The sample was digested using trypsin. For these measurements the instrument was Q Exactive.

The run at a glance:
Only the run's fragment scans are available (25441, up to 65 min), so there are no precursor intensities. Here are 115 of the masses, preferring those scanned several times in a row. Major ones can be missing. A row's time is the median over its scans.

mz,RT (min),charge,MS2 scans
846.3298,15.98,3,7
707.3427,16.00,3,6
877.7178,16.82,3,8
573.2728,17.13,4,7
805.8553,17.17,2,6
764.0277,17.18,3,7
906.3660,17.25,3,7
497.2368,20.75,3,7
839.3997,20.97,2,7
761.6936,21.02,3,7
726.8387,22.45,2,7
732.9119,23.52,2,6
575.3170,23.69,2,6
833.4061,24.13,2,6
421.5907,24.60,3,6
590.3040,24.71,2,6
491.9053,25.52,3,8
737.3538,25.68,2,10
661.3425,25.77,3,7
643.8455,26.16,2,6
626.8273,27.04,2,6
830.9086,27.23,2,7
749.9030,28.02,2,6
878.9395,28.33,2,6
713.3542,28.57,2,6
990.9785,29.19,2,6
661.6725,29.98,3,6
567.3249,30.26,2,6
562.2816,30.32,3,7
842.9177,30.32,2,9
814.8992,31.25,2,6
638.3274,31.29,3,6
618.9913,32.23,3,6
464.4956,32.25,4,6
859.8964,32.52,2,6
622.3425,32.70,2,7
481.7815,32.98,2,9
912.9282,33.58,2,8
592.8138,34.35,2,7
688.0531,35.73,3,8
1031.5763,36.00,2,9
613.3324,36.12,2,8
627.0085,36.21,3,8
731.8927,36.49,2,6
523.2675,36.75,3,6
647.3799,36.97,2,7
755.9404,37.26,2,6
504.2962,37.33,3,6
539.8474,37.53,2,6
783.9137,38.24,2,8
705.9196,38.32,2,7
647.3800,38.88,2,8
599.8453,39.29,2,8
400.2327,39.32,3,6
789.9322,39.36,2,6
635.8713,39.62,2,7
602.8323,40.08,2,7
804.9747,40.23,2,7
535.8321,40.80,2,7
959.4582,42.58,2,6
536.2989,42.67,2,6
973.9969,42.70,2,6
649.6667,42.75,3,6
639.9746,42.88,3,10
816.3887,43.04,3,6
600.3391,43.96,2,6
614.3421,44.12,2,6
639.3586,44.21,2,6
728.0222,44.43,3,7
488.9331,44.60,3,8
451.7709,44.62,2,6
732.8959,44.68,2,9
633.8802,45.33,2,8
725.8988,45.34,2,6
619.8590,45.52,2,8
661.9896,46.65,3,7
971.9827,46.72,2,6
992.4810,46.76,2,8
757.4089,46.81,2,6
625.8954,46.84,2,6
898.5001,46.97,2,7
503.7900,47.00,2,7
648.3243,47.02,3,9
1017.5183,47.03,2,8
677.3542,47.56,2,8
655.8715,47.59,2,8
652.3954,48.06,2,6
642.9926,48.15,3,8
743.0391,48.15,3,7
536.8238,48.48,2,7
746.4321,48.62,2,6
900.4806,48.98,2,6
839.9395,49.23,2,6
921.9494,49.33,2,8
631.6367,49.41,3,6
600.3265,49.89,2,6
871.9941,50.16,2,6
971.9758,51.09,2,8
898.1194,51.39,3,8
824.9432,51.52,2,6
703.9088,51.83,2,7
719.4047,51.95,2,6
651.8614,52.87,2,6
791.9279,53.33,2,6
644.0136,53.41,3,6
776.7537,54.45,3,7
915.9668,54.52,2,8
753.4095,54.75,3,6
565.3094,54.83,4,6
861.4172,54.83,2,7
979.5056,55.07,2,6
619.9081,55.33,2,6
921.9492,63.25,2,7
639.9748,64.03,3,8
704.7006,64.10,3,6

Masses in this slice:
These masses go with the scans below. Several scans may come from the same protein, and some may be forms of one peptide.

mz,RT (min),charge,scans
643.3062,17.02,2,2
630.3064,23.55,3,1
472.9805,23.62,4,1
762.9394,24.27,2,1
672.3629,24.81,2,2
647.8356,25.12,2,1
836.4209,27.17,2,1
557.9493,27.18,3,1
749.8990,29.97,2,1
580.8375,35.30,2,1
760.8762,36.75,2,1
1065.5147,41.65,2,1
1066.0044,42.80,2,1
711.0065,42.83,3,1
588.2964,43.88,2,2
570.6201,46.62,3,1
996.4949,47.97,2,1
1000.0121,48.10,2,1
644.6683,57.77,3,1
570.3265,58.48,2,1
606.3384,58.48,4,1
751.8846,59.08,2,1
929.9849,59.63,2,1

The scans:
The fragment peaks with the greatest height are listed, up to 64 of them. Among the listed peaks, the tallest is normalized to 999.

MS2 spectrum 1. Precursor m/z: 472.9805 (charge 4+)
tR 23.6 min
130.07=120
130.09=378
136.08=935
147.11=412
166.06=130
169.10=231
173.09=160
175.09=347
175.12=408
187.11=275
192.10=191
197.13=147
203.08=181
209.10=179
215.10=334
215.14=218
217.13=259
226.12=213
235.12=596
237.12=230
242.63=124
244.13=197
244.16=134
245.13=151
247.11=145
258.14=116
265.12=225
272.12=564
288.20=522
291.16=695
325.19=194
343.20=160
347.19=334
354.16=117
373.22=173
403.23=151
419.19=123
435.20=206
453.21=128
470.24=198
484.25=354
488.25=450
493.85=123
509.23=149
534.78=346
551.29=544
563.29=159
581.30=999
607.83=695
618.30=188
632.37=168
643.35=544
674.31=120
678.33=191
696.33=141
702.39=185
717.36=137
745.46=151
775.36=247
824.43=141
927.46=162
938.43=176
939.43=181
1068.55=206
Putative peptide: VDGVYTADPFKDPHAEK, probability 99%
Peak assignments:
130.07=120 = y2-17(2+)
130.09=378 = y1-17
136.08=935 = imm Y
147.11=412 = y1
166.06=130 = ?
169.10=231 = ?
173.09=160 = TA internal
175.09=347 = ?
175.12=408 = ?
187.11=275 = a2
192.10=191 = ?
197.13=147 = ?
203.08=181 = ?
209.10=179 = HA internal
215.10=334 = b2
215.14=218 = ?
217.13=259 = PF-28 internal
226.12=213 = ?
235.12=596 = PH internal
237.12=230 = YT-28 internal
242.63=124 = y4(2+)
244.13=197 = a3
244.16=134 = ?
245.13=151 = PF internal
247.11=145 = YT-18 internal
258.14=116 = y2-18
265.12=225 = YT internal
272.12=564 = b3
288.20=522 = ?
291.16=695 = y5(2+)
325.19=194 = ?
343.20=160 = ?
347.19=334 = y3
354.16=117 = ?
373.22=173 = PFK internal
403.23=151 = ?
419.19=123 = ?
435.20=206 = PHAE internal
453.21=128 = ?
470.24=198 = ?
484.25=354 = y4
488.25=450 = DPFK internal
493.85=123 = ?
509.23=149 = ?
534.78=346 = y9(2+)
551.29=544 = ?
563.29=159 = y5-18
581.30=999 = y5
607.83=695 = ?
618.30=188 = ?
632.37=168 = ?
643.35=544 = ?
674.31=120 = ?
678.33=191 = y12(2+)
696.33=141 = y6
702.39=185 = ?
717.36=137 = ?
745.46=151 = ?
775.36=247 = ?
824.43=141 = y7
927.46=162 = ?
938.43=176 = ?
939.43=181 = ?
1068.55=206 = y9

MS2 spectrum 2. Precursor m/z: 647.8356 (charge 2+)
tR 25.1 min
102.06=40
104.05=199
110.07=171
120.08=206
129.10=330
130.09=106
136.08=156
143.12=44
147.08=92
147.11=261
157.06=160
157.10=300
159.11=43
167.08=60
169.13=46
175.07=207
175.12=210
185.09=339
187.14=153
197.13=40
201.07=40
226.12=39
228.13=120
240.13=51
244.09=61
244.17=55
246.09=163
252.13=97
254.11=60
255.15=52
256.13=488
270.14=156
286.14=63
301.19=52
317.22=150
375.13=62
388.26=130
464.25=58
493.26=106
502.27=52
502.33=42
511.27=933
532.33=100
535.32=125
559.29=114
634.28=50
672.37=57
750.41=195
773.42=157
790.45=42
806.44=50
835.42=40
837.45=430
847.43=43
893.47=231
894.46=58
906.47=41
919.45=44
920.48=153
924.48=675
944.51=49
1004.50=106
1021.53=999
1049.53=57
Putative peptide: SSVPSSTNFAGLK, probability 99%
Peak assignments:
102.06=40 = ?
104.05=199 = ?
110.07=171 = ?
120.08=206 = imm F
129.10=330 = y1-18
130.09=106 = y1-17
136.08=156 = ?
143.12=44 = ?
147.08=92 = a2
147.11=261 = y1
157.06=160 = b2-18
157.10=300 = PS-28 internal
159.11=43 = ?
167.08=60 = PS-18 internal
169.13=46 = VP-28 internal
175.07=207 = b2
175.12=210 = ?
185.09=339 = PS internal
187.14=153 = ?
197.13=40 = VP internal
201.07=40 = ?
226.12=39 = ?
228.13=120 = ?
240.13=51 = ?
244.09=61 = ?
244.17=55 = ?
246.09=163 = ?
252.13=97 = ?
254.11=60 = ?
255.15=52 = ?
256.13=488 = b3-18
270.14=156 = ?
286.14=63 = ?
301.19=52 = ?
317.22=150 = y3
375.13=62 = ?
388.26=130 = y4
464.25=58 = ?
493.26=106 = ?
502.27=52 = y10-18(2+)
502.33=42 = ?
511.27=933 = y10(2+)
532.33=100 = ?
535.32=125 = y5
559.29=114 = ?
634.28=50 = PSSTNF internal
672.37=57 = ?
750.41=195 = y7
773.42=157 = ?
790.45=42 = ?
806.44=50 = ?
835.42=40 = ?
837.45=430 = y8
847.43=43 = ?
893.47=231 = ?
894.46=58 = ?
906.47=41 = y9-18
919.45=44 = ?
920.48=153 = ?
924.48=675 = y9
944.51=49 = ?
1004.50=106 = y10-17
1021.53=999 = y10
1049.53=57 = ?

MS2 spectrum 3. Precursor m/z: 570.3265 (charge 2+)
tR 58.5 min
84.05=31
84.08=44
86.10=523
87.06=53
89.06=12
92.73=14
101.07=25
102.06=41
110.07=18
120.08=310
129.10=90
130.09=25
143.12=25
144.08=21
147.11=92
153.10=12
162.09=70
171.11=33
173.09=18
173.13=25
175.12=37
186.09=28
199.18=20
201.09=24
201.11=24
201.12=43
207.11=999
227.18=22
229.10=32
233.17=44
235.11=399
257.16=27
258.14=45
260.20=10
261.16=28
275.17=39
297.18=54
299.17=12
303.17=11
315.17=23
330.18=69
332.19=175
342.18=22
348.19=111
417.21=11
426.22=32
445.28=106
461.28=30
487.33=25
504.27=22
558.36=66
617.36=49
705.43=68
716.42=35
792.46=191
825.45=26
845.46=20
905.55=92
Putative peptide: SFLSFLLGQK, probability 99%
Peak assignments:
84.05=31 = imm Q-17
84.08=44 = imm K-17
86.10=523 = imm L/I
87.06=53 = ?
89.06=12 = ?
92.73=14 = ?
101.07=25 = imm Q
102.06=41 = ?
110.07=18 = ?
120.08=310 = imm F
129.10=90 = y1-18
130.09=25 = y1-17
143.12=25 = LG-28 internal
144.08=21 = ?
147.11=92 = y1
153.10=12 = ?
162.09=70 = ?
171.11=33 = LG internal
173.09=18 = ?
173.13=25 = LS-28 internal
175.12=37 = ?
186.09=28 = GQ internal
199.18=20 = LL-28 internal
201.09=24 = ?
201.11=24 = ?
201.12=43 = LS internal
207.11=999 = a2
227.18=22 = LL internal
229.10=32 = ?
233.17=44 = FL-28 internal
235.11=399 = b2
257.16=27 = y2-18
258.14=45 = y2-17
260.20=10 = ?
261.16=28 = FL internal
275.17=39 = y2
297.18=54 = ?
299.17=12 = LGQ internal
303.17=11 = ?
315.17=23 = y3-17
330.18=69 = b3-18
332.19=175 = y3
342.18=22 = ?
348.19=111 = b3
417.21=11 = b4-18
426.22=32 = ?
445.28=106 = y4
461.28=30 = LSFL internal
487.33=25 = ?
504.27=22 = ?
558.36=66 = y5
617.36=49 = ?
705.43=68 = y6
716.42=35 = ?
792.46=191 = y7
825.45=26 = ?
845.46=20 = ?
905.55=92 = y8

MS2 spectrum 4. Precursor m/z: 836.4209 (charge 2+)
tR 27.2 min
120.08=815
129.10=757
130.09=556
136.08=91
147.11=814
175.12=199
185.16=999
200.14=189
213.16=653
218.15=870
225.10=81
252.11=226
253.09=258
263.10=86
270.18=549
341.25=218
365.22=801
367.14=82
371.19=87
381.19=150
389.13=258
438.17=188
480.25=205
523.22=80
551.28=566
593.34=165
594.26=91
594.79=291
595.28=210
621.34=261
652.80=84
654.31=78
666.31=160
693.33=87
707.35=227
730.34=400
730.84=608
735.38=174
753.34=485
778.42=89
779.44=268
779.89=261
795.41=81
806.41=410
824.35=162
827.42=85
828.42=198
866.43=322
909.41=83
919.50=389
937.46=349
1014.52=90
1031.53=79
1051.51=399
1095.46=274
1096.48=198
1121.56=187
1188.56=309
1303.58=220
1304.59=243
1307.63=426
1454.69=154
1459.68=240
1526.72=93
Putative peptide: IVGVDHNAISDADFAK, probability 99%
Peak assignments:
120.08=815 = imm F
129.10=757 = y1-18
130.09=556 = y1-17
136.08=91 = ?
147.11=814 = y1
175.12=199 = ?
185.16=999 = a2
200.14=189 = y2-18
213.16=653 = b2
218.15=870 = y2
225.10=81 = DH-28 internal
252.11=226 = HN internal
253.09=258 = DH internal
263.10=86 = DF internal
270.18=549 = b3
341.25=218 = ?
365.22=801 = y3
367.14=82 = DHN internal
371.19=87 = VGVD internal
381.19=150 = ?
389.13=258 = SDAD internal
438.17=188 = DHNA internal
480.25=205 = y4
523.22=80 = ?
551.28=566 = y5
593.34=165 = a6
594.26=91 = ?
594.79=291 = y11(2+)
595.28=210 = ?
621.34=261 = b6
652.80=84 = ?
654.31=78 = b13(2+)
666.31=160 = y6
693.33=87 = y13-17(2+)
707.35=227 = ?
730.34=400 = y14(2+)
730.84=608 = y14(2+) isotope
735.38=174 = b7
753.34=485 = y7
778.42=89 = a8
779.44=268 = ?
779.89=261 = y15(2+)
795.41=81 = ?
806.41=410 = b8
824.35=162 = ?
827.42=85 = precursor-18(2+)
828.42=198 = ?
866.43=322 = y8
909.41=83 = ?
919.50=389 = b9
937.46=349 = y9
1014.52=90 = ?
1031.53=79 = ?
1051.51=399 = y10
1095.46=274 = ?
1096.48=198 = ?
1121.56=187 = b11
1188.56=309 = y11
1303.58=220 = y12
1304.59=243 = y12 isotope
1307.63=426 = b13
1454.69=154 = b14
1459.68=240 = y14
1526.72=93 = ?

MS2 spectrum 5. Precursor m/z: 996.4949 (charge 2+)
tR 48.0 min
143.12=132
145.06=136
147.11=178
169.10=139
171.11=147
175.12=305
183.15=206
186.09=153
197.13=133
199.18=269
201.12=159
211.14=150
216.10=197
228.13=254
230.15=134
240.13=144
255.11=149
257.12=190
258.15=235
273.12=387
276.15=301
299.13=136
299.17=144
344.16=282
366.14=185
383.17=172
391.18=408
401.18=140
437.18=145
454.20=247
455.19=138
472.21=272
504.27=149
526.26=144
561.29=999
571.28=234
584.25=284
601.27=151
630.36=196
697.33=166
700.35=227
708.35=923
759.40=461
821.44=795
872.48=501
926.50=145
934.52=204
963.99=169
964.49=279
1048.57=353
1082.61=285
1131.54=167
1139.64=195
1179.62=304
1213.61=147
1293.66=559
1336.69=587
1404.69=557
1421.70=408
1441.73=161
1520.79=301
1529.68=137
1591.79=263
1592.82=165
Putative peptide: GASGQAVQNMNILFGLDEK, probability 99%
Peak assignments:
143.12=132 = AV-28 internal
145.06=136 = SG internal
147.11=178 = y1
169.10=139 = ?
171.11=147 = AV internal
175.12=305 = ?
183.15=206 = ?
186.09=153 = GQ internal
197.13=133 = ?
199.18=269 = ?
201.12=159 = ?
211.14=150 = ?
216.10=197 = b3
228.13=254 = VQ internal
230.15=134 = ?
240.13=144 = ?
255.11=149 = b4-18
257.12=190 = GQA internal
258.15=235 = y2-18
273.12=387 = b4
276.15=301 = y2
299.13=136 = ?
299.17=144 = QAV internal
344.16=282 = ASGQ internal
366.14=185 = ?
383.17=172 = b5-18
391.18=408 = y3
401.18=140 = b5
437.18=145 = ?
454.20=247 = b6-18
455.19=138 = b6-17
472.21=272 = b6
504.27=149 = y4
526.26=144 = ?
561.29=999 = y5
571.28=234 = b7
584.25=284 = ?
601.27=151 = ?
630.36=196 = ?
697.33=166 = ?
700.35=227 = ?
708.35=923 = y6
759.40=461 = ?
821.44=795 = y7
872.48=501 = ?
926.50=145 = ?
934.52=204 = y8
963.99=169 = ?
964.49=279 = ?
1048.57=353 = y9
1082.61=285 = ?
1131.54=167 = ?
1139.64=195 = ?
1179.62=304 = y10
1213.61=147 = ?
1293.66=559 = y11
1336.69=587 = ?
1404.69=557 = y12-17
1421.70=408 = y12
1441.73=161 = ?
1520.79=301 = y13
1529.68=137 = ?
1591.79=263 = y14
1592.82=165 = ?

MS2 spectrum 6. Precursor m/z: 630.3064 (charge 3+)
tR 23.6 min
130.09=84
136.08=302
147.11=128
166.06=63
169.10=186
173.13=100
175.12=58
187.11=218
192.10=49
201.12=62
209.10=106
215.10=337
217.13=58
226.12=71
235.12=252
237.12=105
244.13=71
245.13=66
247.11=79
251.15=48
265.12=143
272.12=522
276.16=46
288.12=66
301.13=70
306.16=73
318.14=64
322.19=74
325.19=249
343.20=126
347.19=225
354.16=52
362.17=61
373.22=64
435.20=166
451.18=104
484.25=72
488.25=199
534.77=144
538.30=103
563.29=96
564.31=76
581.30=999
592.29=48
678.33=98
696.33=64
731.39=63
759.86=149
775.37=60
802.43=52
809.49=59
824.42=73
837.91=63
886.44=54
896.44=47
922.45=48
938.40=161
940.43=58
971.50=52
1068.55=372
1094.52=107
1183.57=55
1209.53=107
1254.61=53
Same neutral mass as scan 1, in a different charge state and at about the same time. Recurring here: scan 1's y3, y4, y5, y6, y7, y9, y9(2+) and y12(2+).
Putative peptide: VDGVYTADPFKDPHAEK, probability 99%
Peak assignments:
130.09=84 = y1-17
136.08=302 = imm Y
147.11=128 = y1
166.06=63 = ?
169.10=186 = ?
173.13=100 = ?
175.12=58 = ?
187.11=218 = a2
192.10=49 = ?
201.12=62 = ?
209.10=106 = HA internal
215.10=337 = b2
217.13=58 = PF-28 internal
226.12=71 = ?
235.12=252 = PH internal
237.12=105 = YT-28 internal
244.13=71 = a3
245.13=66 = PF internal
247.11=79 = YT-18 internal
251.15=48 = ?
265.12=143 = YT internal
272.12=522 = b3
276.16=46 = y2
288.12=66 = TAD internal
301.13=70 = ?
306.16=73 = PHA internal
318.14=64 = ?
322.19=74 = ?
325.19=249 = ?
343.20=126 = ?
347.19=225 = y3
354.16=52 = ?
362.17=61 = ?
373.22=64 = PFK internal
435.20=166 = PHAE internal
451.18=104 = YTAD internal
484.25=72 = y4
488.25=199 = DPFK internal
534.77=144 = y9(2+)
538.30=103 = ?
563.29=96 = y5-18
564.31=76 = ?
581.30=999 = y5
592.29=48 = y10(2+)
678.33=98 = y12(2+)
696.33=64 = y6
731.39=63 = ?
759.86=149 = y13(2+)
775.37=60 = ?
802.43=52 = ?
809.49=59 = ?
824.42=73 = y7
837.91=63 = y15(2+)
886.44=54 = ?
896.44=47 = ?
922.45=48 = ?
938.40=161 = ?
940.43=58 = ?
971.50=52 = y8
1068.55=372 = y9
1094.52=107 = ?
1183.57=55 = y10
1209.53=107 = ?
1254.61=53 = y11

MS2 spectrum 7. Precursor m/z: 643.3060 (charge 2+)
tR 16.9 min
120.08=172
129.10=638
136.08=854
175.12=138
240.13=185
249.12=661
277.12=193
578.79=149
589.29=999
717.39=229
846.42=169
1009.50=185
Putative peptide: EFYEKPTSER, probability 99%
Peak assignments:
120.08=172 = imm F
129.10=638 = ?
136.08=854 = imm Y
175.12=138 = y1
240.13=185 = ?
249.12=661 = a2
277.12=193 = b2
578.79=149 = y9(2+)
589.29=999 = y5
717.39=229 = y6
846.42=169 = y7
1009.50=185 = y8

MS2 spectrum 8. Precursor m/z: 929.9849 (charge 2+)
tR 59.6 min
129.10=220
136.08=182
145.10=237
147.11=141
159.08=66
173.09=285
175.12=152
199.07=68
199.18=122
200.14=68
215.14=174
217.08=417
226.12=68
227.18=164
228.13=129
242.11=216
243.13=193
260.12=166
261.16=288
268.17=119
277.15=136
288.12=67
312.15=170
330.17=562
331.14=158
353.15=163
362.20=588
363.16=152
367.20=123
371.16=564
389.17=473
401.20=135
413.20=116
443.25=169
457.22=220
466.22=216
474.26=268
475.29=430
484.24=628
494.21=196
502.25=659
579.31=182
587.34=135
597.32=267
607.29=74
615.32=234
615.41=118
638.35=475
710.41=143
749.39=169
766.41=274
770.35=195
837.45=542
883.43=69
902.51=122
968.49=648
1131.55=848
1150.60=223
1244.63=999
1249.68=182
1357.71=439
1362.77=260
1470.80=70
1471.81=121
Putative peptide: TASELILYMAQYLTNK, probability 99%
Peak assignments:
129.10=220 = y1-18
136.08=182 = imm Y
145.10=237 = a2
147.11=141 = y1
159.08=66 = AS internal
173.09=285 = b2
175.12=152 = ?
199.07=68 = SE-18 internal
199.18=122 = LI-28 internal
200.14=68 = ?
215.14=174 = LT internal
217.08=417 = SE internal
226.12=68 = ?
227.18=164 = LI internal
228.13=129 = ?
242.11=216 = b3-18
243.13=193 = EL internal
260.12=166 = b3
261.16=288 = y2
268.17=119 = ?
277.15=136 = LY internal
288.12=67 = ASE internal
312.15=170 = SEL-18 internal
330.17=562 = SEL internal
331.14=158 = MAQ internal
353.15=163 = ?
362.20=588 = y3
363.16=152 = AQY internal
367.20=123 = ?
371.16=564 = b4-18
389.17=473 = b4
401.20=135 = ASEL internal
413.20=116 = ?
443.25=169 = SELI internal
457.22=220 = ?
466.22=216 = ?
474.26=268 = a5
475.29=430 = y4
484.24=628 = b5-18
494.21=196 = YMAQ internal
502.25=659 = b5
579.31=182 = ?
587.34=135 = ?
597.32=267 = b6-18
607.29=74 = ?
615.32=234 = ?
615.41=118 = ?
638.35=475 = y5
710.41=143 = b7-18
749.39=169 = y6-17
766.41=274 = y6
770.35=195 = ?
837.45=542 = y7
883.43=69 = ?
902.51=122 = ?
968.49=648 = y8
1131.55=848 = y9
1150.60=223 = ?
1244.63=999 = y10
1249.68=182 = ?
1357.71=439 = y11
1362.77=260 = ?
1470.80=70 = y12
1471.81=121 = y12 isotope

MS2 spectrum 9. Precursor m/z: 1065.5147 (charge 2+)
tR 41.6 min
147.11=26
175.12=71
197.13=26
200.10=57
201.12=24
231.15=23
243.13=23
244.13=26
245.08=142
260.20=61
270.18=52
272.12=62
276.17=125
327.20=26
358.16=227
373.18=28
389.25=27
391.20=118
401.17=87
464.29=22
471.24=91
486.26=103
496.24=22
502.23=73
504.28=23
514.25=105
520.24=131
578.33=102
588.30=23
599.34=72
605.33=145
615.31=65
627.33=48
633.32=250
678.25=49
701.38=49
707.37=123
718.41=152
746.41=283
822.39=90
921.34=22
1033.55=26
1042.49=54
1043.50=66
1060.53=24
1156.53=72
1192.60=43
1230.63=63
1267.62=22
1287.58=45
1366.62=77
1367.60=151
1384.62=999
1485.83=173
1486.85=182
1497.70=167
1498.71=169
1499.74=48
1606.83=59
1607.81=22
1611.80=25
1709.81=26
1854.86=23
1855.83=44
Putative peptide: FKDEIIPMNGYDENGFLK, probability 99%
Peak assignments:
147.11=26 = y1
175.12=71 = ?
197.13=26 = ?
200.10=57 = ?
201.12=24 = ?
231.15=23 = ?
243.13=23 = EI internal
244.13=26 = KD internal
245.08=142 = DE internal
260.20=61 = y2
270.18=52 = ?
272.12=62 = ?
276.17=125 = b2
327.20=26 = ?
358.16=227 = DEI internal
373.18=28 = b3-18
389.25=27 = y3-18
391.20=118 = b3
401.17=87 = ?
464.29=22 = y4
471.24=91 = DEII internal
486.26=103 = KDEI internal
496.24=22 = ?
502.23=73 = b4-18
504.28=23 = ?
514.25=105 = ?
520.24=131 = b4
578.33=102 = y5
588.30=23 = ?
599.34=72 = ?
605.33=145 = a5
615.31=65 = b5-18
627.33=48 = ?
633.32=250 = b5
678.25=49 = PMNGYD internal
701.38=49 = ?
707.37=123 = y6
718.41=152 = a6
746.41=283 = b6
822.39=90 = y7
921.34=22 = ?
1033.55=26 = ?
1042.49=54 = y9
1043.50=66 = y9 isotope
1060.53=24 = ?
1156.53=72 = y10
1192.60=43 = ?
1230.63=63 = ?
1267.62=22 = ?
1287.58=45 = y11
1366.62=77 = y12-18
1367.60=151 = y12-17
1384.62=999 = y12
1485.83=173 = ?
1486.85=182 = ?
1497.70=167 = y13
1498.71=169 = y13 isotope
1499.74=48 = ?
1606.83=59 = ?
1607.81=22 = ?
1611.80=25 = ?
1709.81=26 = ?
1854.86=23 = y16
1855.83=44 = ?

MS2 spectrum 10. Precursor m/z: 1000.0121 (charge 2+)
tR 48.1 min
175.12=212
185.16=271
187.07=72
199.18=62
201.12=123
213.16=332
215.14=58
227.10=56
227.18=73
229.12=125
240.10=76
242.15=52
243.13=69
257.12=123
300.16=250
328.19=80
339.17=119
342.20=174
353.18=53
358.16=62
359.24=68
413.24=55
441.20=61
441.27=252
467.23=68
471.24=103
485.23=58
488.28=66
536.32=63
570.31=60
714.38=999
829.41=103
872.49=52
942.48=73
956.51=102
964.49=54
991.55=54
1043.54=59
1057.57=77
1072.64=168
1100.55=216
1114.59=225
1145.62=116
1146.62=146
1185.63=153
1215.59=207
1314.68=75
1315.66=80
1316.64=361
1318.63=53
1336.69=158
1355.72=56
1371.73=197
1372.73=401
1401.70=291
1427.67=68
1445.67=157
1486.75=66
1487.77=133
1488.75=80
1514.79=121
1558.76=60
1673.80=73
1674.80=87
Putative peptide: EVQQLSEAGTGSIYTLFR, probability 99%
Peak assignments:
175.12=212 = y1
185.16=271 = ?
187.07=72 = ?
199.18=62 = ?
201.12=123 = a2
213.16=332 = ?
215.14=58 = ?
227.10=56 = ?
227.18=73 = ?
229.12=125 = b2
240.10=76 = ?
242.15=52 = ?
243.13=69 = ?
257.12=123 = ?
300.16=250 = ?
328.19=80 = ?
339.17=119 = b3-18
342.20=174 = ?
353.18=53 = ?
358.16=62 = ?
359.24=68 = ?
413.24=55 = ?
441.20=61 = ?
441.27=252 = ?
467.23=68 = b4-18
471.24=103 = ?
485.23=58 = b4
488.28=66 = ?
536.32=63 = y4
570.31=60 = ?
714.38=999 = ?
829.41=103 = ?
872.49=52 = ?
942.48=73 = ?
956.51=102 = y8
964.49=54 = ?
991.55=54 = ?
1043.54=59 = ?
1057.57=77 = y9
1072.64=168 = ?
1100.55=216 = ?
1114.59=225 = y10
1145.62=116 = ?
1146.62=146 = ?
1185.63=153 = y11
1215.59=207 = ?
1314.68=75 = y12
1315.66=80 = ?
1316.64=361 = ?
1318.63=53 = ?
1336.69=158 = ?
1355.72=56 = ?
1371.73=197 = ?
1372.73=401 = ?
1401.70=291 = y13
1427.67=68 = ?
1445.67=157 = b14-18
1486.75=66 = ?
1487.77=133 = ?
1488.75=80 = ?
1514.79=121 = y14
1558.76=60 = ?
1673.80=73 = ?
1674.80=87 = ?

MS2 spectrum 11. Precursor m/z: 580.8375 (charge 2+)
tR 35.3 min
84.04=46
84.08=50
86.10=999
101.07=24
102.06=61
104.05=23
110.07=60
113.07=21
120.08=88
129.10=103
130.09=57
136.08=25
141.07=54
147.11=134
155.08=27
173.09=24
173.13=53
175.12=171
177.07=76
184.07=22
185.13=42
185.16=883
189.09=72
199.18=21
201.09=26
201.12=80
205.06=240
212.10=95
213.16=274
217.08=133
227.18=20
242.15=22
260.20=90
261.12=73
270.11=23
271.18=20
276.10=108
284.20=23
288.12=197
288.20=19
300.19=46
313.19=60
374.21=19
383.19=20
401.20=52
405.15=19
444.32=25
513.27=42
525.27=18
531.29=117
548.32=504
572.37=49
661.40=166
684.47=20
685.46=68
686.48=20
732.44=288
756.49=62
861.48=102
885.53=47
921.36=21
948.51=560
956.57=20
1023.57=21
Putative peptide: VLSEALPYIR, probability 99%
Peak assignments:
84.04=46 = imm E-18
84.08=50 = ?
86.10=999 = imm L/I
101.07=24 = ?
102.06=61 = imm E
104.05=23 = ?
110.07=60 = ?
113.07=21 = ?
120.08=88 = ?
129.10=103 = ?
130.09=57 = ?
136.08=25 = imm Y
141.07=54 = ?
147.11=134 = ?
155.08=27 = ?
173.09=24 = EA-28 internal
173.13=53 = LS-28 internal
175.12=171 = y1
177.07=76 = ?
184.07=22 = ?
185.13=42 = AL internal
185.16=883 = a2
189.09=72 = SE-28 internal
199.18=21 = ?
201.09=26 = EA internal
201.12=80 = LS internal
205.06=240 = ?
212.10=95 = ?
213.16=274 = b2
217.08=133 = SE internal
227.18=20 = ?
242.15=22 = ?
260.20=90 = ?
261.12=73 = PY internal
270.11=23 = SEA-18 internal
271.18=20 = y2-17
276.10=108 = ?
284.20=23 = ?
288.12=197 = SEA internal
288.20=19 = y2
300.19=46 = b3
313.19=60 = ?
374.21=19 = LPY internal
383.19=20 = ?
401.20=52 = LSEA internal
405.15=19 = ?
444.32=25 = ?
513.27=42 = ?
525.27=18 = ?
531.29=117 = y4-17
548.32=504 = y4
572.37=49 = ?
661.40=166 = y5
684.47=20 = ?
685.46=68 = ?
686.48=20 = ?
732.44=288 = y6
756.49=62 = ?
861.48=102 = y7
885.53=47 = ?
921.36=21 = ?
948.51=560 = y8
956.57=20 = ?
1023.57=21 = ?

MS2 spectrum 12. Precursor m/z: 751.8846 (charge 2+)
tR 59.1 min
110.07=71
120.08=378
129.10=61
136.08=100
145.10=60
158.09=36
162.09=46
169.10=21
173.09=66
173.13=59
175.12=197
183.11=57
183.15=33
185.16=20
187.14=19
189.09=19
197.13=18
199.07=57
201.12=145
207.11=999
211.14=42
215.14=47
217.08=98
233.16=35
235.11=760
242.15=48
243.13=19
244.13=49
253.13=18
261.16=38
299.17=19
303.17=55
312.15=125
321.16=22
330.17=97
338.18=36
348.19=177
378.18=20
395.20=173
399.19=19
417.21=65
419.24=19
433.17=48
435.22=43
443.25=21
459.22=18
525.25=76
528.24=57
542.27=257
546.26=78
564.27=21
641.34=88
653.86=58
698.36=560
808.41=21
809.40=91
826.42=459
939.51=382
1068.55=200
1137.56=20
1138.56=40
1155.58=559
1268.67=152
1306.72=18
Putative peptide: SFLSELQGVFGYR, probability 99%
Peak assignments:
110.07=71 = ?
120.08=378 = imm F
129.10=61 = ?
136.08=100 = imm Y
145.10=60 = ?
158.09=36 = y1-17
162.09=46 = ?
169.10=21 = ?
173.09=66 = ?
173.13=59 = LS-28 internal
175.12=197 = y1
183.11=57 = LS-18 internal
183.15=33 = ?
185.16=20 = ?
187.14=19 = ?
189.09=19 = SE-28 internal
197.13=18 = ?
199.07=57 = SE-18 internal
201.12=145 = LS internal
207.11=999 = a2
211.14=42 = ?
215.14=47 = EL-28 internal
217.08=98 = SE internal
233.16=35 = FL-28 internal
235.11=760 = b2
242.15=48 = LQ internal
243.13=19 = EL internal
244.13=49 = ?
253.13=18 = ?
261.16=38 = FL internal
299.17=19 = LQG internal
303.17=55 = ?
312.15=125 = ?
321.16=22 = y2-17
330.17=97 = ?
338.18=36 = y2
348.19=177 = b3
378.18=20 = y3-17
395.20=173 = y3
399.19=19 = ?
417.21=65 = b4-18
419.24=19 = ?
433.17=48 = ?
435.22=43 = b4
443.25=21 = LSEL internal
459.22=18 = ?
525.25=76 = y4-17
528.24=57 = ?
542.27=257 = y4
546.26=78 = b5-18
564.27=21 = b5
641.34=88 = y5
653.86=58 = ?
698.36=560 = y6
808.41=21 = ?
809.40=91 = y7-17
826.42=459 = y7
939.51=382 = y8
1068.55=200 = y9
1137.56=20 = ?
1138.56=40 = y10-17
1155.58=559 = y10
1268.67=152 = y11
1306.72=18 = ?

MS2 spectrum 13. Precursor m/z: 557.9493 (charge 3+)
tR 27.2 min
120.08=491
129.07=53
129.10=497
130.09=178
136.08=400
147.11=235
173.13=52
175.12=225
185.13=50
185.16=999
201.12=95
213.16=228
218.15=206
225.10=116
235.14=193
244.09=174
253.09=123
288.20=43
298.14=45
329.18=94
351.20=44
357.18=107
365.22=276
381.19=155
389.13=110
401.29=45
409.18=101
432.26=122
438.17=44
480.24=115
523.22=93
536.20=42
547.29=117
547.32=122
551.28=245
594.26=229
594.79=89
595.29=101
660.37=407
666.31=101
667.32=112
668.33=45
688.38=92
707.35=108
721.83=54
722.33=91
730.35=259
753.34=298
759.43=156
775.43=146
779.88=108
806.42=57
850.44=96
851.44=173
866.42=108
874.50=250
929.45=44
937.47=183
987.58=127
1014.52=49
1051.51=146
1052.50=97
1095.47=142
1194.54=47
The same neutral mass as scan 4, at another charge and at about the same time. Recurring here: that scan's y6, y7, y8, y9, y10, y11(2+), y14(2+) and y15(2+).
Putative peptide: IVGVDHNAISDADFAK, probability 99%
Peak assignments:
120.08=491 = imm F
129.07=53 = ?
129.10=497 = y1-18
130.09=178 = y1-17
136.08=400 = ?
147.11=235 = y1
173.13=52 = ?
175.12=225 = ?
185.13=50 = AI internal
185.16=999 = a2
201.12=95 = y2-17
213.16=228 = b2
218.15=206 = y2
225.10=116 = DH-28 internal
235.14=193 = ?
244.09=174 = ?
253.09=123 = DH internal
288.20=43 = ?
298.14=45 = ?
329.18=94 = ?
351.20=44 = ?
357.18=107 = ?
365.22=276 = y3
381.19=155 = ?
389.13=110 = SDAD internal
401.29=45 = ?
409.18=101 = GVDH internal
432.26=122 = ?
438.17=44 = DHNA internal
480.24=115 = y4
523.22=93 = ?
536.20=42 = ?
547.29=117 = ?
547.32=122 = ?
551.28=245 = y5
594.26=229 = ?
594.79=89 = y11(2+)
595.29=101 = y11(2+) isotope
660.37=407 = ?
666.31=101 = y6
667.32=112 = ?
668.33=45 = ?
688.38=92 = ?
707.35=108 = ?
721.83=54 = y14-17(2+)
722.33=91 = y14-17(2+) isotope
730.35=259 = y14(2+)
753.34=298 = y7
759.43=156 = ?
775.43=146 = ?
779.88=108 = y15(2+)
806.42=57 = b8
850.44=96 = ?
851.44=173 = ?
866.42=108 = y8
874.50=250 = ?
929.45=44 = ?
937.47=183 = y9
987.58=127 = ?
1014.52=49 = ?
1051.51=146 = y10
1052.50=97 = ?
1095.47=142 = ?
1194.54=47 = ?
Apparently also in the isolation window: AGDLVIDGSIR [z=2] - b2 (129.07), y1 (175.12), b3 (244.09), y2 (288.20), b4 (357.18), y4 (432.26), y5 (547.29), y6 (660.37), y7 (759.43)

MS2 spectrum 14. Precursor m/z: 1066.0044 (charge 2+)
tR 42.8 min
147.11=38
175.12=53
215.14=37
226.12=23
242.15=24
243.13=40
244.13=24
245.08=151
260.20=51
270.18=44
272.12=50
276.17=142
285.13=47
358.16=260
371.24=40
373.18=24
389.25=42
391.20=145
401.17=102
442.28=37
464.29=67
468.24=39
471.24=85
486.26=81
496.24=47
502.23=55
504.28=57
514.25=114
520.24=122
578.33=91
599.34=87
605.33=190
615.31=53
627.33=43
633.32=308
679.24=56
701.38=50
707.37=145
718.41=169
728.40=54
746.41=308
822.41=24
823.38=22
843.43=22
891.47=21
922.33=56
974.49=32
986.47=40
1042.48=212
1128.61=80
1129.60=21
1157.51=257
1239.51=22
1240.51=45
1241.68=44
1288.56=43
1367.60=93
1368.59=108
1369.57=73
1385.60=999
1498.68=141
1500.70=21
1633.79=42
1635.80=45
Relative to scan 9, this peptide measures about 0.98 Da heavier. The peaks in common include that scan's b6, y1, y2, y4, y5, y6, y7 and y9. Moved by the same mass: scan 9's y10 to 1157.51, y11 to 1288.56, y12 to 1385.60, y13 to 1498.68.
Putative peptide: FKDEIIPMN[Deamidated]GYDENGFLK, probability 99%
Peak assignments:
147.11=38 = y1
175.12=53 = ?
215.14=37 = EI-28 internal
226.12=23 = ?
242.15=24 = ?
243.13=40 = EI internal
244.13=24 = KD internal
245.08=151 = DE internal
260.20=51 = y2
270.18=44 = ?
272.12=50 = ?
276.17=142 = b2
285.13=47 = ?
358.16=260 = DEI internal
371.24=40 = ?
373.18=24 = b3-18
389.25=42 = y3-18
391.20=145 = b3
401.17=102 = ?
442.28=37 = ?
464.29=67 = y4
468.24=39 = ?
471.24=85 = DEII internal
486.26=81 = KDEI internal
496.24=47 = ?
502.23=55 = b4-18
504.28=57 = ?
514.25=114 = ?
520.24=122 = b4
578.33=91 = y5
599.34=87 = ?
605.33=190 = a5
615.31=53 = b5-18
627.33=43 = ?
633.32=308 = b5
679.24=56 = PMN[Deamidated]GYD internal
701.38=50 = ?
707.37=145 = y6
718.41=169 = a6
728.40=54 = b6-18
746.41=308 = b6
822.41=24 = y7
823.38=22 = ?
843.43=22 = ?
891.47=21 = ?
922.33=56 = ?
974.49=32 = ?
986.47=40 = ?
1042.48=212 = y9
1128.61=80 = ?
1129.60=21 = ?
1157.51=257 = y10
1239.51=22 = ?
1240.51=45 = ?
1241.68=44 = ?
1288.56=43 = y11
1367.60=93 = y12-18
1368.59=108 = y12-17
1369.57=73 = ?
1385.60=999 = y12
1498.68=141 = y13
1500.70=21 = ?
1633.79=42 = ?
1635.80=45 = ?

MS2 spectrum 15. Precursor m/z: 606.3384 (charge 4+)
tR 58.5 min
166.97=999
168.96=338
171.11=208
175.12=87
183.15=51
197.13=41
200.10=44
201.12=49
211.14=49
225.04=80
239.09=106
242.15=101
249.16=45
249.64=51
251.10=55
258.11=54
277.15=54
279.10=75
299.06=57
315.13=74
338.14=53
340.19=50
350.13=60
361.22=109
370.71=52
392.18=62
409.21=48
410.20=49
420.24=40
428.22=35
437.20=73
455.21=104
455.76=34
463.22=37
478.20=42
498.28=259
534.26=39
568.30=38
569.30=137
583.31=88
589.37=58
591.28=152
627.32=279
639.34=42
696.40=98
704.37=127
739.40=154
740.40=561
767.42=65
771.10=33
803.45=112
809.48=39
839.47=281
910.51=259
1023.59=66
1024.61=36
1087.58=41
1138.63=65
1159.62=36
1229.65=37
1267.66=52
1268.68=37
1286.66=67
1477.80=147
Putative peptide: LGAADYLIKPLEDLAVLEHSVR, probability 99%
Peak assignments:
166.97=999 = ?
168.96=338 = ?
171.11=208 = b2
175.12=87 = y1
183.15=51 = PL-28 internal
197.13=41 = ?
200.10=44 = GAA internal
201.12=49 = ?
211.14=49 = PL internal
225.04=80 = ?
239.09=106 = ?
242.15=101 = b3
249.16=45 = YL-28 internal
249.64=51 = y4(2+)
251.10=55 = DY-28 internal
258.11=54 = AAD internal
277.15=54 = YL internal
279.10=75 = DY internal
299.06=57 = ?
315.13=74 = GAAD internal
338.14=53 = ?
340.19=50 = PLE internal
350.13=60 = ADY internal
361.22=109 = y3
370.71=52 = y6(2+)
392.18=62 = DYL internal
409.21=48 = ?
410.20=49 = b5-18
420.24=40 = y7(2+)
428.22=35 = b5
437.20=73 = ?
455.21=104 = PLED internal
455.76=34 = y8(2+)
463.22=37 = ADYL internal
478.20=42 = ?
498.28=259 = y4
534.26=39 = ?
568.30=38 = PLEDL internal
569.30=137 = ?
583.31=88 = ?
589.37=58 = ?
591.28=152 = b6
627.32=279 = y5
639.34=42 = PLEDLA internal
696.40=98 = ?
704.37=127 = b7
739.40=154 = y13(2+)
740.40=561 = y6
767.42=65 = ?
771.10=33 = ?
803.45=112 = y14(2+)
809.48=39 = ?
839.47=281 = y7
910.51=259 = y8
1023.59=66 = y9
1024.61=36 = ?
1087.58=41 = ?
1138.63=65 = y10
1159.62=36 = ?
1229.65=37 = ?
1267.66=52 = y11
1268.68=37 = ?
1286.66=67 = ?
1477.80=147 = y13

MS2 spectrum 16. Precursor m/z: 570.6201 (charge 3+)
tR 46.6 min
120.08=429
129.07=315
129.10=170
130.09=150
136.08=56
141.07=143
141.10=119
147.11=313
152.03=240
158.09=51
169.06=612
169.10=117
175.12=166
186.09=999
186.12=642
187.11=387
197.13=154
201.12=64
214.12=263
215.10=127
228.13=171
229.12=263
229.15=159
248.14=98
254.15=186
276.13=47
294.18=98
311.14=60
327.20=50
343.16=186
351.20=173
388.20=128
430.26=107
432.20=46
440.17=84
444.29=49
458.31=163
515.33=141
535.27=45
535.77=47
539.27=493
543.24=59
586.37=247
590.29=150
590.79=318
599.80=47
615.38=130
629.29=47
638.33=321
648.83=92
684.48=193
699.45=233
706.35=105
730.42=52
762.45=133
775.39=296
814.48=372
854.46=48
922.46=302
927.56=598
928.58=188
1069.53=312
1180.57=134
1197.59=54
Putative peptide: GQLDVQFFHVGMGFK, probability 99%
Peak assignments:
120.08=429 = imm F
129.07=315 = ?
129.10=170 = y1-18
130.09=150 = y1-17
136.08=56 = ?
141.07=143 = ?
141.10=119 = ?
147.11=313 = y1
152.03=240 = ?
158.09=51 = a2
169.06=612 = b2-17
169.10=117 = ?
175.12=166 = ?
186.09=999 = b2
186.12=642 = ?
187.11=387 = DV-28 internal
197.13=154 = ?
201.12=64 = LD-28 internal
214.12=263 = ?
215.10=127 = DV internal
228.13=171 = VQ internal
229.12=263 = LD internal
229.15=159 = ?
248.14=98 = QF-28 internal
254.15=186 = ?
276.13=47 = QF internal
294.18=98 = y2
311.14=60 = ?
327.20=50 = ?
343.16=186 = DVQ internal
351.20=173 = y3
388.20=128 = y7(2+)
430.26=107 = ?
432.20=46 = FFH internal
440.17=84 = ?
444.29=49 = ?
458.31=163 = ?
515.33=141 = ?
535.27=45 = y9(2+)
535.77=47 = y9(2+) isotope
539.27=493 = y5
543.24=59 = ?
586.37=247 = ?
590.29=150 = ?
590.79=318 = y10-17(2+)
599.80=47 = ?
615.38=130 = ?
629.29=47 = ?
638.33=321 = y6
648.83=92 = y11(2+)
684.48=193 = ?
699.45=233 = ?
706.35=105 = y12(2+)
730.42=52 = ?
762.45=133 = ?
775.39=296 = y7
814.48=372 = ?
854.46=48 = ?
922.46=302 = y8
927.56=598 = ?
928.58=188 = ?
1069.53=312 = y9
1180.57=134 = y10-17
1197.59=54 = y10

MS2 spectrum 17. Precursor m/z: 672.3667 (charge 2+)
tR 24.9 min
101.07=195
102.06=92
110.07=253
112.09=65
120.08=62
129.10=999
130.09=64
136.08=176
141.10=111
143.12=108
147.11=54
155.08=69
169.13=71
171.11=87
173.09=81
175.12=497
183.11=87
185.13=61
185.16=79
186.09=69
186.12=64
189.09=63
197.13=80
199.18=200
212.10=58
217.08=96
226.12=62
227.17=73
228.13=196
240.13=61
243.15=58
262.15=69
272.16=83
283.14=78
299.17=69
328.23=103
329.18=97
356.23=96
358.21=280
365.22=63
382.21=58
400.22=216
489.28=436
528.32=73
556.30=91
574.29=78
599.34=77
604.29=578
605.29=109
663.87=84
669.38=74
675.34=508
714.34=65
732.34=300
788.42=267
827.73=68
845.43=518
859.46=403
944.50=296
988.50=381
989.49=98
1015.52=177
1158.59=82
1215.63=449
Putative peptide: KGGIEAIADQVSR, probability 99%
Peak assignments:
101.07=195 = imm Q
102.06=92 = imm E
110.07=253 = ?
112.09=65 = imm R-17
120.08=62 = ?
129.10=999 = ?
130.09=64 = ?
136.08=176 = ?
141.10=111 = ?
143.12=108 = ?
147.11=54 = ?
155.08=69 = ?
169.13=71 = ?
171.11=87 = ?
173.09=81 = ?
175.12=497 = y1
183.11=87 = ?
185.13=61 = ?
185.16=79 = ?
186.09=69 = ?
186.12=64 = b2
189.09=63 = ?
197.13=80 = ?
199.18=200 = ?
212.10=58 = ?
217.08=96 = ?
226.12=62 = b3-17
227.17=73 = ?
228.13=196 = ?
240.13=61 = ?
243.15=58 = b3
262.15=69 = y2
272.16=83 = ?
283.14=78 = ?
299.17=69 = ?
328.23=103 = a4
329.18=97 = ?
356.23=96 = b4
358.21=280 = ?
365.22=63 = ?
382.21=58 = ?
400.22=216 = ?
489.28=436 = y4
528.32=73 = ?
556.30=91 = b6
574.29=78 = ?
599.34=77 = ?
604.29=578 = ?
605.29=109 = ?
663.87=84 = ?
669.38=74 = b7
675.34=508 = y6
714.34=65 = ?
732.34=300 = ?
788.42=267 = y7
827.73=68 = ?
845.43=518 = ?
859.46=403 = y8
944.50=296 = ?
988.50=381 = y9
989.49=98 = ?
1015.52=177 = ?
1158.59=82 = y11
1215.63=449 = y12
Apparently also in the isolation window: AGVTAVIQPGGSMR [z=2] - b3 (228.13), b4 (329.18), b5 (400.22), y7 (732.34), y8 (845.43), y9 (944.50)

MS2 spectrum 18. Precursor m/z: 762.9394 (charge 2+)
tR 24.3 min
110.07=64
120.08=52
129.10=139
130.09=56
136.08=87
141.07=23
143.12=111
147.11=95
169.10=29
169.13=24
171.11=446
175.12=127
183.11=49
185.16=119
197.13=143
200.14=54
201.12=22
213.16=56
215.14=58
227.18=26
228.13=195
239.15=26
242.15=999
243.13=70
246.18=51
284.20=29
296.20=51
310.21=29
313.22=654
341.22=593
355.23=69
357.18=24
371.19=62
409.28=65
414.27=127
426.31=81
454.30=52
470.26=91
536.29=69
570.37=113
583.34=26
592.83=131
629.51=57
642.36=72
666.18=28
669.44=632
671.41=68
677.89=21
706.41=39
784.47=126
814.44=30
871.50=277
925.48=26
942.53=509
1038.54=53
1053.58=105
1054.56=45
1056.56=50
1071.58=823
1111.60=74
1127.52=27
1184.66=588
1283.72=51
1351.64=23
Putative peptide: LGAVIEASDVRPAVK, probability 99%
Peak assignments:
110.07=64 = ?
120.08=52 = ?
129.10=139 = y1-18
130.09=56 = y1-17
136.08=87 = ?
141.07=23 = ?
143.12=111 = a2
147.11=95 = y1
169.10=29 = PA internal
169.13=24 = ?
171.11=446 = b2
175.12=127 = ?
183.11=49 = ?
185.16=119 = VI-28 internal
197.13=143 = ?
200.14=54 = ?
201.12=22 = ?
213.16=56 = VI internal
215.14=58 = IE-28 internal
227.18=26 = ?
228.13=195 = GAV internal
239.15=26 = ?
242.15=999 = b3
243.13=70 = IE internal
246.18=51 = y2
284.20=29 = AVI internal
296.20=51 = ?
310.21=29 = ?
313.22=654 = a4
341.22=593 = b4
355.23=69 = ?
357.18=24 = ?
371.19=62 = ?
409.28=65 = ?
414.27=127 = y4
426.31=81 = a5
454.30=52 = b5
470.26=91 = ?
536.29=69 = y10(2+)
570.37=113 = y5
583.34=26 = b6
592.83=131 = y11(2+)
629.51=57 = ?
642.36=72 = ?
666.18=28 = ?
669.44=632 = y6
671.41=68 = ?
677.89=21 = y13(2+)
706.41=39 = ?
784.47=126 = y7
814.44=30 = ?
871.50=277 = y8
925.48=26 = ?
942.53=509 = y9
1038.54=53 = ?
1053.58=105 = y10-18
1054.56=45 = y10-17
1056.56=50 = ?
1071.58=823 = y10
1111.60=74 = b11
1127.52=27 = ?
1184.66=588 = y11
1283.72=51 = y12
1351.64=23 = ?

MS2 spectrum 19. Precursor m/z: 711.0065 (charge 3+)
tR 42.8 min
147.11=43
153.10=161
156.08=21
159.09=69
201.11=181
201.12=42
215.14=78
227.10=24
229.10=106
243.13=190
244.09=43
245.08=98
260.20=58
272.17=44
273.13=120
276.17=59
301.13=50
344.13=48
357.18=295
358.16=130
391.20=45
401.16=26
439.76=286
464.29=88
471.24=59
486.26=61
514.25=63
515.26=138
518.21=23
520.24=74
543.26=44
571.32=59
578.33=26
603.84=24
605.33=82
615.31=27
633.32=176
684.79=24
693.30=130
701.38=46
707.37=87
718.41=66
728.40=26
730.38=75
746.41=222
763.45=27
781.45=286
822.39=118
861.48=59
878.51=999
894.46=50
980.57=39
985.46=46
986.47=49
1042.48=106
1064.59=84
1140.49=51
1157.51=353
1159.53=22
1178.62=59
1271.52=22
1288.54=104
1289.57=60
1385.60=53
The same neutral mass as scan 14, in a different charge state and at about the same time. The peaks in common include that scan's y4, y5, y6, y7, y9, y10, y11 and y12.
Putative peptide: FKDEIIPMN[Deamidated]GYDENGFLK, probability 99%
Peak assignments:
147.11=43 = y1
153.10=161 = ?
156.08=21 = ?
159.09=69 = ?
201.11=181 = ?
201.12=42 = ?
215.14=78 = ?
227.10=24 = ?
229.10=106 = ?
243.13=190 = ?
244.09=43 = ?
245.08=98 = ?
260.20=58 = y2
272.17=44 = ?
273.13=120 = ?
276.17=59 = b2
301.13=50 = ?
344.13=48 = PMN[Deamidated] internal
357.18=295 = ?
358.16=130 = DEI internal
391.20=45 = b3
401.16=26 = ?
439.76=286 = ?
464.29=88 = y4
471.24=59 = DEII internal
486.26=61 = KDEI internal
514.25=63 = ?
515.26=138 = ?
518.21=23 = ?
520.24=74 = b4
543.26=44 = ?
571.32=59 = ?
578.33=26 = y5
603.84=24 = ?
605.33=82 = a5
615.31=27 = b5-18
633.32=176 = b5
684.79=24 = y12-17(2+)
693.30=130 = y12(2+)
701.38=46 = ?
707.37=87 = y6
718.41=66 = ?
728.40=26 = b6-18
730.38=75 = ?
746.41=222 = b6
763.45=27 = ?
781.45=286 = ?
822.39=118 = y7
861.48=59 = ?
878.51=999 = ?
894.46=50 = ?
980.57=39 = ?
985.46=46 = y8
986.47=49 = ?
1042.48=106 = y9
1064.59=84 = ?
1140.49=51 = y10-17
1157.51=353 = y10
1159.53=22 = ?
1178.62=59 = ?
1271.52=22 = y11-17
1288.54=104 = y11
1289.57=60 = ?
1385.60=53 = y12

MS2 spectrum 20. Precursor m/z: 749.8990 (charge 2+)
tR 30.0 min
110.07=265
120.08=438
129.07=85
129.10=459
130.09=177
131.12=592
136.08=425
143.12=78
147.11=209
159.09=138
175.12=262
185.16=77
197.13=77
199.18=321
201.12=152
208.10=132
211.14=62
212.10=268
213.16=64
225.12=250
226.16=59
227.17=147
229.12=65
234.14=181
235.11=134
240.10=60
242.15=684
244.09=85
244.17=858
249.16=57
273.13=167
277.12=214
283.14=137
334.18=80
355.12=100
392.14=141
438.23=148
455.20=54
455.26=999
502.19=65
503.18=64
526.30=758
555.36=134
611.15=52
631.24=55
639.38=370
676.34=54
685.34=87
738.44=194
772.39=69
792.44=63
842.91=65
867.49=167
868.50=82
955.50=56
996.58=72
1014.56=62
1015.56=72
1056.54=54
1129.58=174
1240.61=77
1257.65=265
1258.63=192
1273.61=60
Putative peptide: LQQDFEVIAPNPK, probability 99%
Peak assignments:
110.07=265 = ?
120.08=438 = imm F
129.07=85 = ?
129.10=459 = y1-18
130.09=177 = y1-17
131.12=592 = ?
136.08=425 = ?
143.12=78 = ?
147.11=209 = y1
159.09=138 = ?
175.12=262 = ?
185.16=77 = VI-28 internal
197.13=77 = ?
199.18=321 = ?
201.12=152 = EV-28 internal
208.10=132 = ?
211.14=62 = ?
212.10=268 = PN internal
213.16=64 = VI internal
225.12=250 = b2-17
226.16=59 = y2-18
227.17=147 = ?
229.12=65 = EV internal
234.14=181 = ?
235.11=134 = ?
240.10=60 = ?
242.15=684 = b2
244.09=85 = QD internal
244.17=858 = y2
249.16=57 = ?
273.13=167 = ?
277.12=214 = FE internal
283.14=137 = APN internal
334.18=80 = ?
355.12=100 = ?
392.14=141 = DFE internal
438.23=148 = y4-17
455.20=54 = ?
455.26=999 = y4
502.19=65 = ?
503.18=64 = ?
526.30=758 = y5
555.36=134 = ?
611.15=52 = ?
631.24=55 = ?
639.38=370 = y6
676.34=54 = ?
685.34=87 = ?
738.44=194 = y7
772.39=69 = ?
792.44=63 = ?
842.91=65 = ?
867.49=167 = y8
868.50=82 = ?
955.50=56 = b8-18
996.58=72 = ?
1014.56=62 = y9
1015.56=72 = y9 isotope
1056.54=54 = ?
1129.58=174 = y10
1240.61=77 = y11-17
1257.65=265 = y11
1258.63=192 = ?
1273.61=60 = ?

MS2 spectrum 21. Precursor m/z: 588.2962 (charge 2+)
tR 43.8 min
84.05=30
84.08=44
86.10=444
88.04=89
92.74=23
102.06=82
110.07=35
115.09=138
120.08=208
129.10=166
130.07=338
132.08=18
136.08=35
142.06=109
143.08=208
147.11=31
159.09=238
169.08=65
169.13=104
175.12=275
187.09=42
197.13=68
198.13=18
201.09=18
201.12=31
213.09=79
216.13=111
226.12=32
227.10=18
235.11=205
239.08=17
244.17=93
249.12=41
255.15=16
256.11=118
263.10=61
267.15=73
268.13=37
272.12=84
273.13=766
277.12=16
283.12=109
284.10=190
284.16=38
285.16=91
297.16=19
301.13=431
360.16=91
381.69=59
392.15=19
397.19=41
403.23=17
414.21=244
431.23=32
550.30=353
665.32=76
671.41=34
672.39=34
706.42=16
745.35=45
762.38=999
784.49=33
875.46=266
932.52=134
Putative peptide: NWLPDFVER, probability 99%
Peak assignments:
84.05=30 = imm E-18
84.08=44 = ?
86.10=444 = imm L/I
88.04=89 = imm D
92.74=23 = ?
102.06=82 = imm E
110.07=35 = ?
115.09=138 = ?
120.08=208 = imm F
129.10=166 = ?
130.07=338 = ?
132.08=18 = ?
136.08=35 = ?
142.06=109 = ?
143.08=208 = ?
147.11=31 = ?
159.09=238 = imm W
169.08=65 = ?
169.13=104 = ?
175.12=275 = y1
187.09=42 = ?
197.13=68 = ?
198.13=18 = ?
201.09=18 = ?
201.12=31 = ?
213.09=79 = PD internal
216.13=111 = ?
226.12=32 = ?
227.10=18 = ?
235.11=205 = DF-28 internal
239.08=17 = ?
244.17=93 = ?
249.12=41 = ?
255.15=16 = ?
256.11=118 = ?
263.10=61 = DF internal
267.15=73 = ?
268.13=37 = ?
272.12=84 = ?
273.13=766 = a2
277.12=16 = ?
283.12=109 = b2-18
284.10=190 = b2-17
284.16=38 = ?
285.16=91 = ?
297.16=19 = ?
301.13=431 = b2
360.16=91 = PDF internal
381.69=59 = y6(2+)
392.15=19 = ?
397.19=41 = b3-17
403.23=17 = y3
414.21=244 = b3
431.23=32 = ?
550.30=353 = y4
665.32=76 = y5
671.41=34 = ?
672.39=34 = ?
706.42=16 = ?
745.35=45 = y6-17
762.38=999 = y6
784.49=33 = ?
875.46=266 = y7
932.52=134 = ?

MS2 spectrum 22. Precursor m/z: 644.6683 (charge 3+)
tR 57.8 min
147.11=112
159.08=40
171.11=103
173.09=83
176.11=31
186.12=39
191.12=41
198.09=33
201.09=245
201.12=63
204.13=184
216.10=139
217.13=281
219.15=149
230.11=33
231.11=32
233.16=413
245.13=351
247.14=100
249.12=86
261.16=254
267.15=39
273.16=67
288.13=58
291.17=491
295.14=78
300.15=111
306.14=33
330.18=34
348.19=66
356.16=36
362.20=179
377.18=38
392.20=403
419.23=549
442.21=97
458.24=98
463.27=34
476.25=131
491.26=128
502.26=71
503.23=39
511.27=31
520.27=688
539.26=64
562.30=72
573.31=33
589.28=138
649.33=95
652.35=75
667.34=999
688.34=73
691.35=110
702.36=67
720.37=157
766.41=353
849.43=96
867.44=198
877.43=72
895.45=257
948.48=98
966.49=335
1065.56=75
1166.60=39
Putative peptide: FLSQPFFVAEVFTGASGK, probability 99%
Peak assignments:
147.11=112 = y1
159.08=40 = TG internal
171.11=103 = VA internal
173.09=83 = y4-17(2+)
176.11=31 = ?
186.12=39 = y2-18
191.12=41 = ?
198.09=33 = SQ-18 internal
201.09=245 = AE internal
201.12=63 = LS internal
204.13=184 = y2
216.10=139 = SQ internal
217.13=281 = PF-28 internal
219.15=149 = FV-28 internal
230.11=33 = TGA internal
231.11=32 = FT-18 internal
233.16=413 = a2
245.13=351 = PF internal
247.14=100 = FV internal
249.12=86 = FT internal
261.16=254 = b2
267.15=39 = FF-28 internal
273.16=67 = y3-18
288.13=58 = FTG-18 internal
291.17=491 = y3
295.14=78 = FF internal
300.15=111 = VAE internal
306.14=33 = FTG internal
330.18=34 = b3-18
348.19=66 = b3
356.16=36 = ?
362.20=179 = y4
377.18=38 = ?
392.20=403 = PFF internal
419.23=549 = y5
442.21=97 = ?
458.24=98 = b4-18
463.27=34 = ?
476.25=131 = b4
491.26=128 = PFFV internal
502.26=71 = y6-18
503.23=39 = ?
511.27=31 = ?
520.27=688 = y6
539.26=64 = ?
562.30=72 = PFFVA internal
573.31=33 = b5
589.28=138 = ?
649.33=95 = y7-18
652.35=75 = ?
667.34=999 = y7
688.34=73 = ?
691.35=110 = PFFVAE internal
702.36=67 = b6-18
720.37=157 = b6
766.41=353 = y8
849.43=96 = b7-18
867.44=198 = b7
877.43=72 = y9-18
895.45=257 = y9
948.48=98 = ?
966.49=335 = ?
1065.56=75 = y11
1166.60=39 = ?

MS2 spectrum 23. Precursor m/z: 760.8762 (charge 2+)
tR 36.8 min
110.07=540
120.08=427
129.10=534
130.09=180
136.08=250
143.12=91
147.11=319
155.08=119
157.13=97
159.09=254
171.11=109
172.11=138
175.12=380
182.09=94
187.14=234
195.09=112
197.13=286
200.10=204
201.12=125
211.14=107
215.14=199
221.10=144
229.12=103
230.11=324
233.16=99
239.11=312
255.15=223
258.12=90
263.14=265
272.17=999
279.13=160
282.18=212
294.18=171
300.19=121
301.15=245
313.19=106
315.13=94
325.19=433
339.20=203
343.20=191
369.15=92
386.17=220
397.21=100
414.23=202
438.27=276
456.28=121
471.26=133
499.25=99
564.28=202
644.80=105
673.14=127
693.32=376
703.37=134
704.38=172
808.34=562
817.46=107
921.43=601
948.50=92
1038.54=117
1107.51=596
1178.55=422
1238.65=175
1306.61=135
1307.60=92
Putative peptide: no confident match

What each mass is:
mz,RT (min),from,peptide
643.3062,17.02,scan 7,EFYEKPTSER
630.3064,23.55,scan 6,VDGVYTADPFKDPHAEK
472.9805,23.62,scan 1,VDGVYTADPFKDPHAEK
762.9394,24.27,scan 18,LGAVIEASDVRPAVK
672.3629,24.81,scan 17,KGGIEAIADQVSR
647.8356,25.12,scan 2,SSVPSSTNFAGLK
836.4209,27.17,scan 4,IVGVDHNAISDADFAK
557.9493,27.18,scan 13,IVGVDHNAISDADFAK
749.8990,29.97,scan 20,LQQDFEVIAPNPK
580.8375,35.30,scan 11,VLSEALPYIR
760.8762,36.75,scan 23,unknown
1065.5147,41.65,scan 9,FKDEIIPMNGYDENGFLK
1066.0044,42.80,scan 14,FKDEIIPMN[Deamidated]GYDENGFLK
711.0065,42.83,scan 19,FKDEIIPMN[Deamidated]GYDENGFLK
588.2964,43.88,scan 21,NWLPDFVER
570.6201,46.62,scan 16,GQLDVQFFHVGMGFK
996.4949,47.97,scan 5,GASGQAVQNMNILFGLDEK
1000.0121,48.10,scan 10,EVQQLSEAGTGSIYTLFR
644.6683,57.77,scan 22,FLSQPFFVAEVFTGASGK
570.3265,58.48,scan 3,SFLSFLLGQK
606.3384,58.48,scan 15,LGAADYLIKPLEDLAVLEHSVR
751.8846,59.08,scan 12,SFLSELQGVFGYR
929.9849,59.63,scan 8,TASELILYMAQYLTNK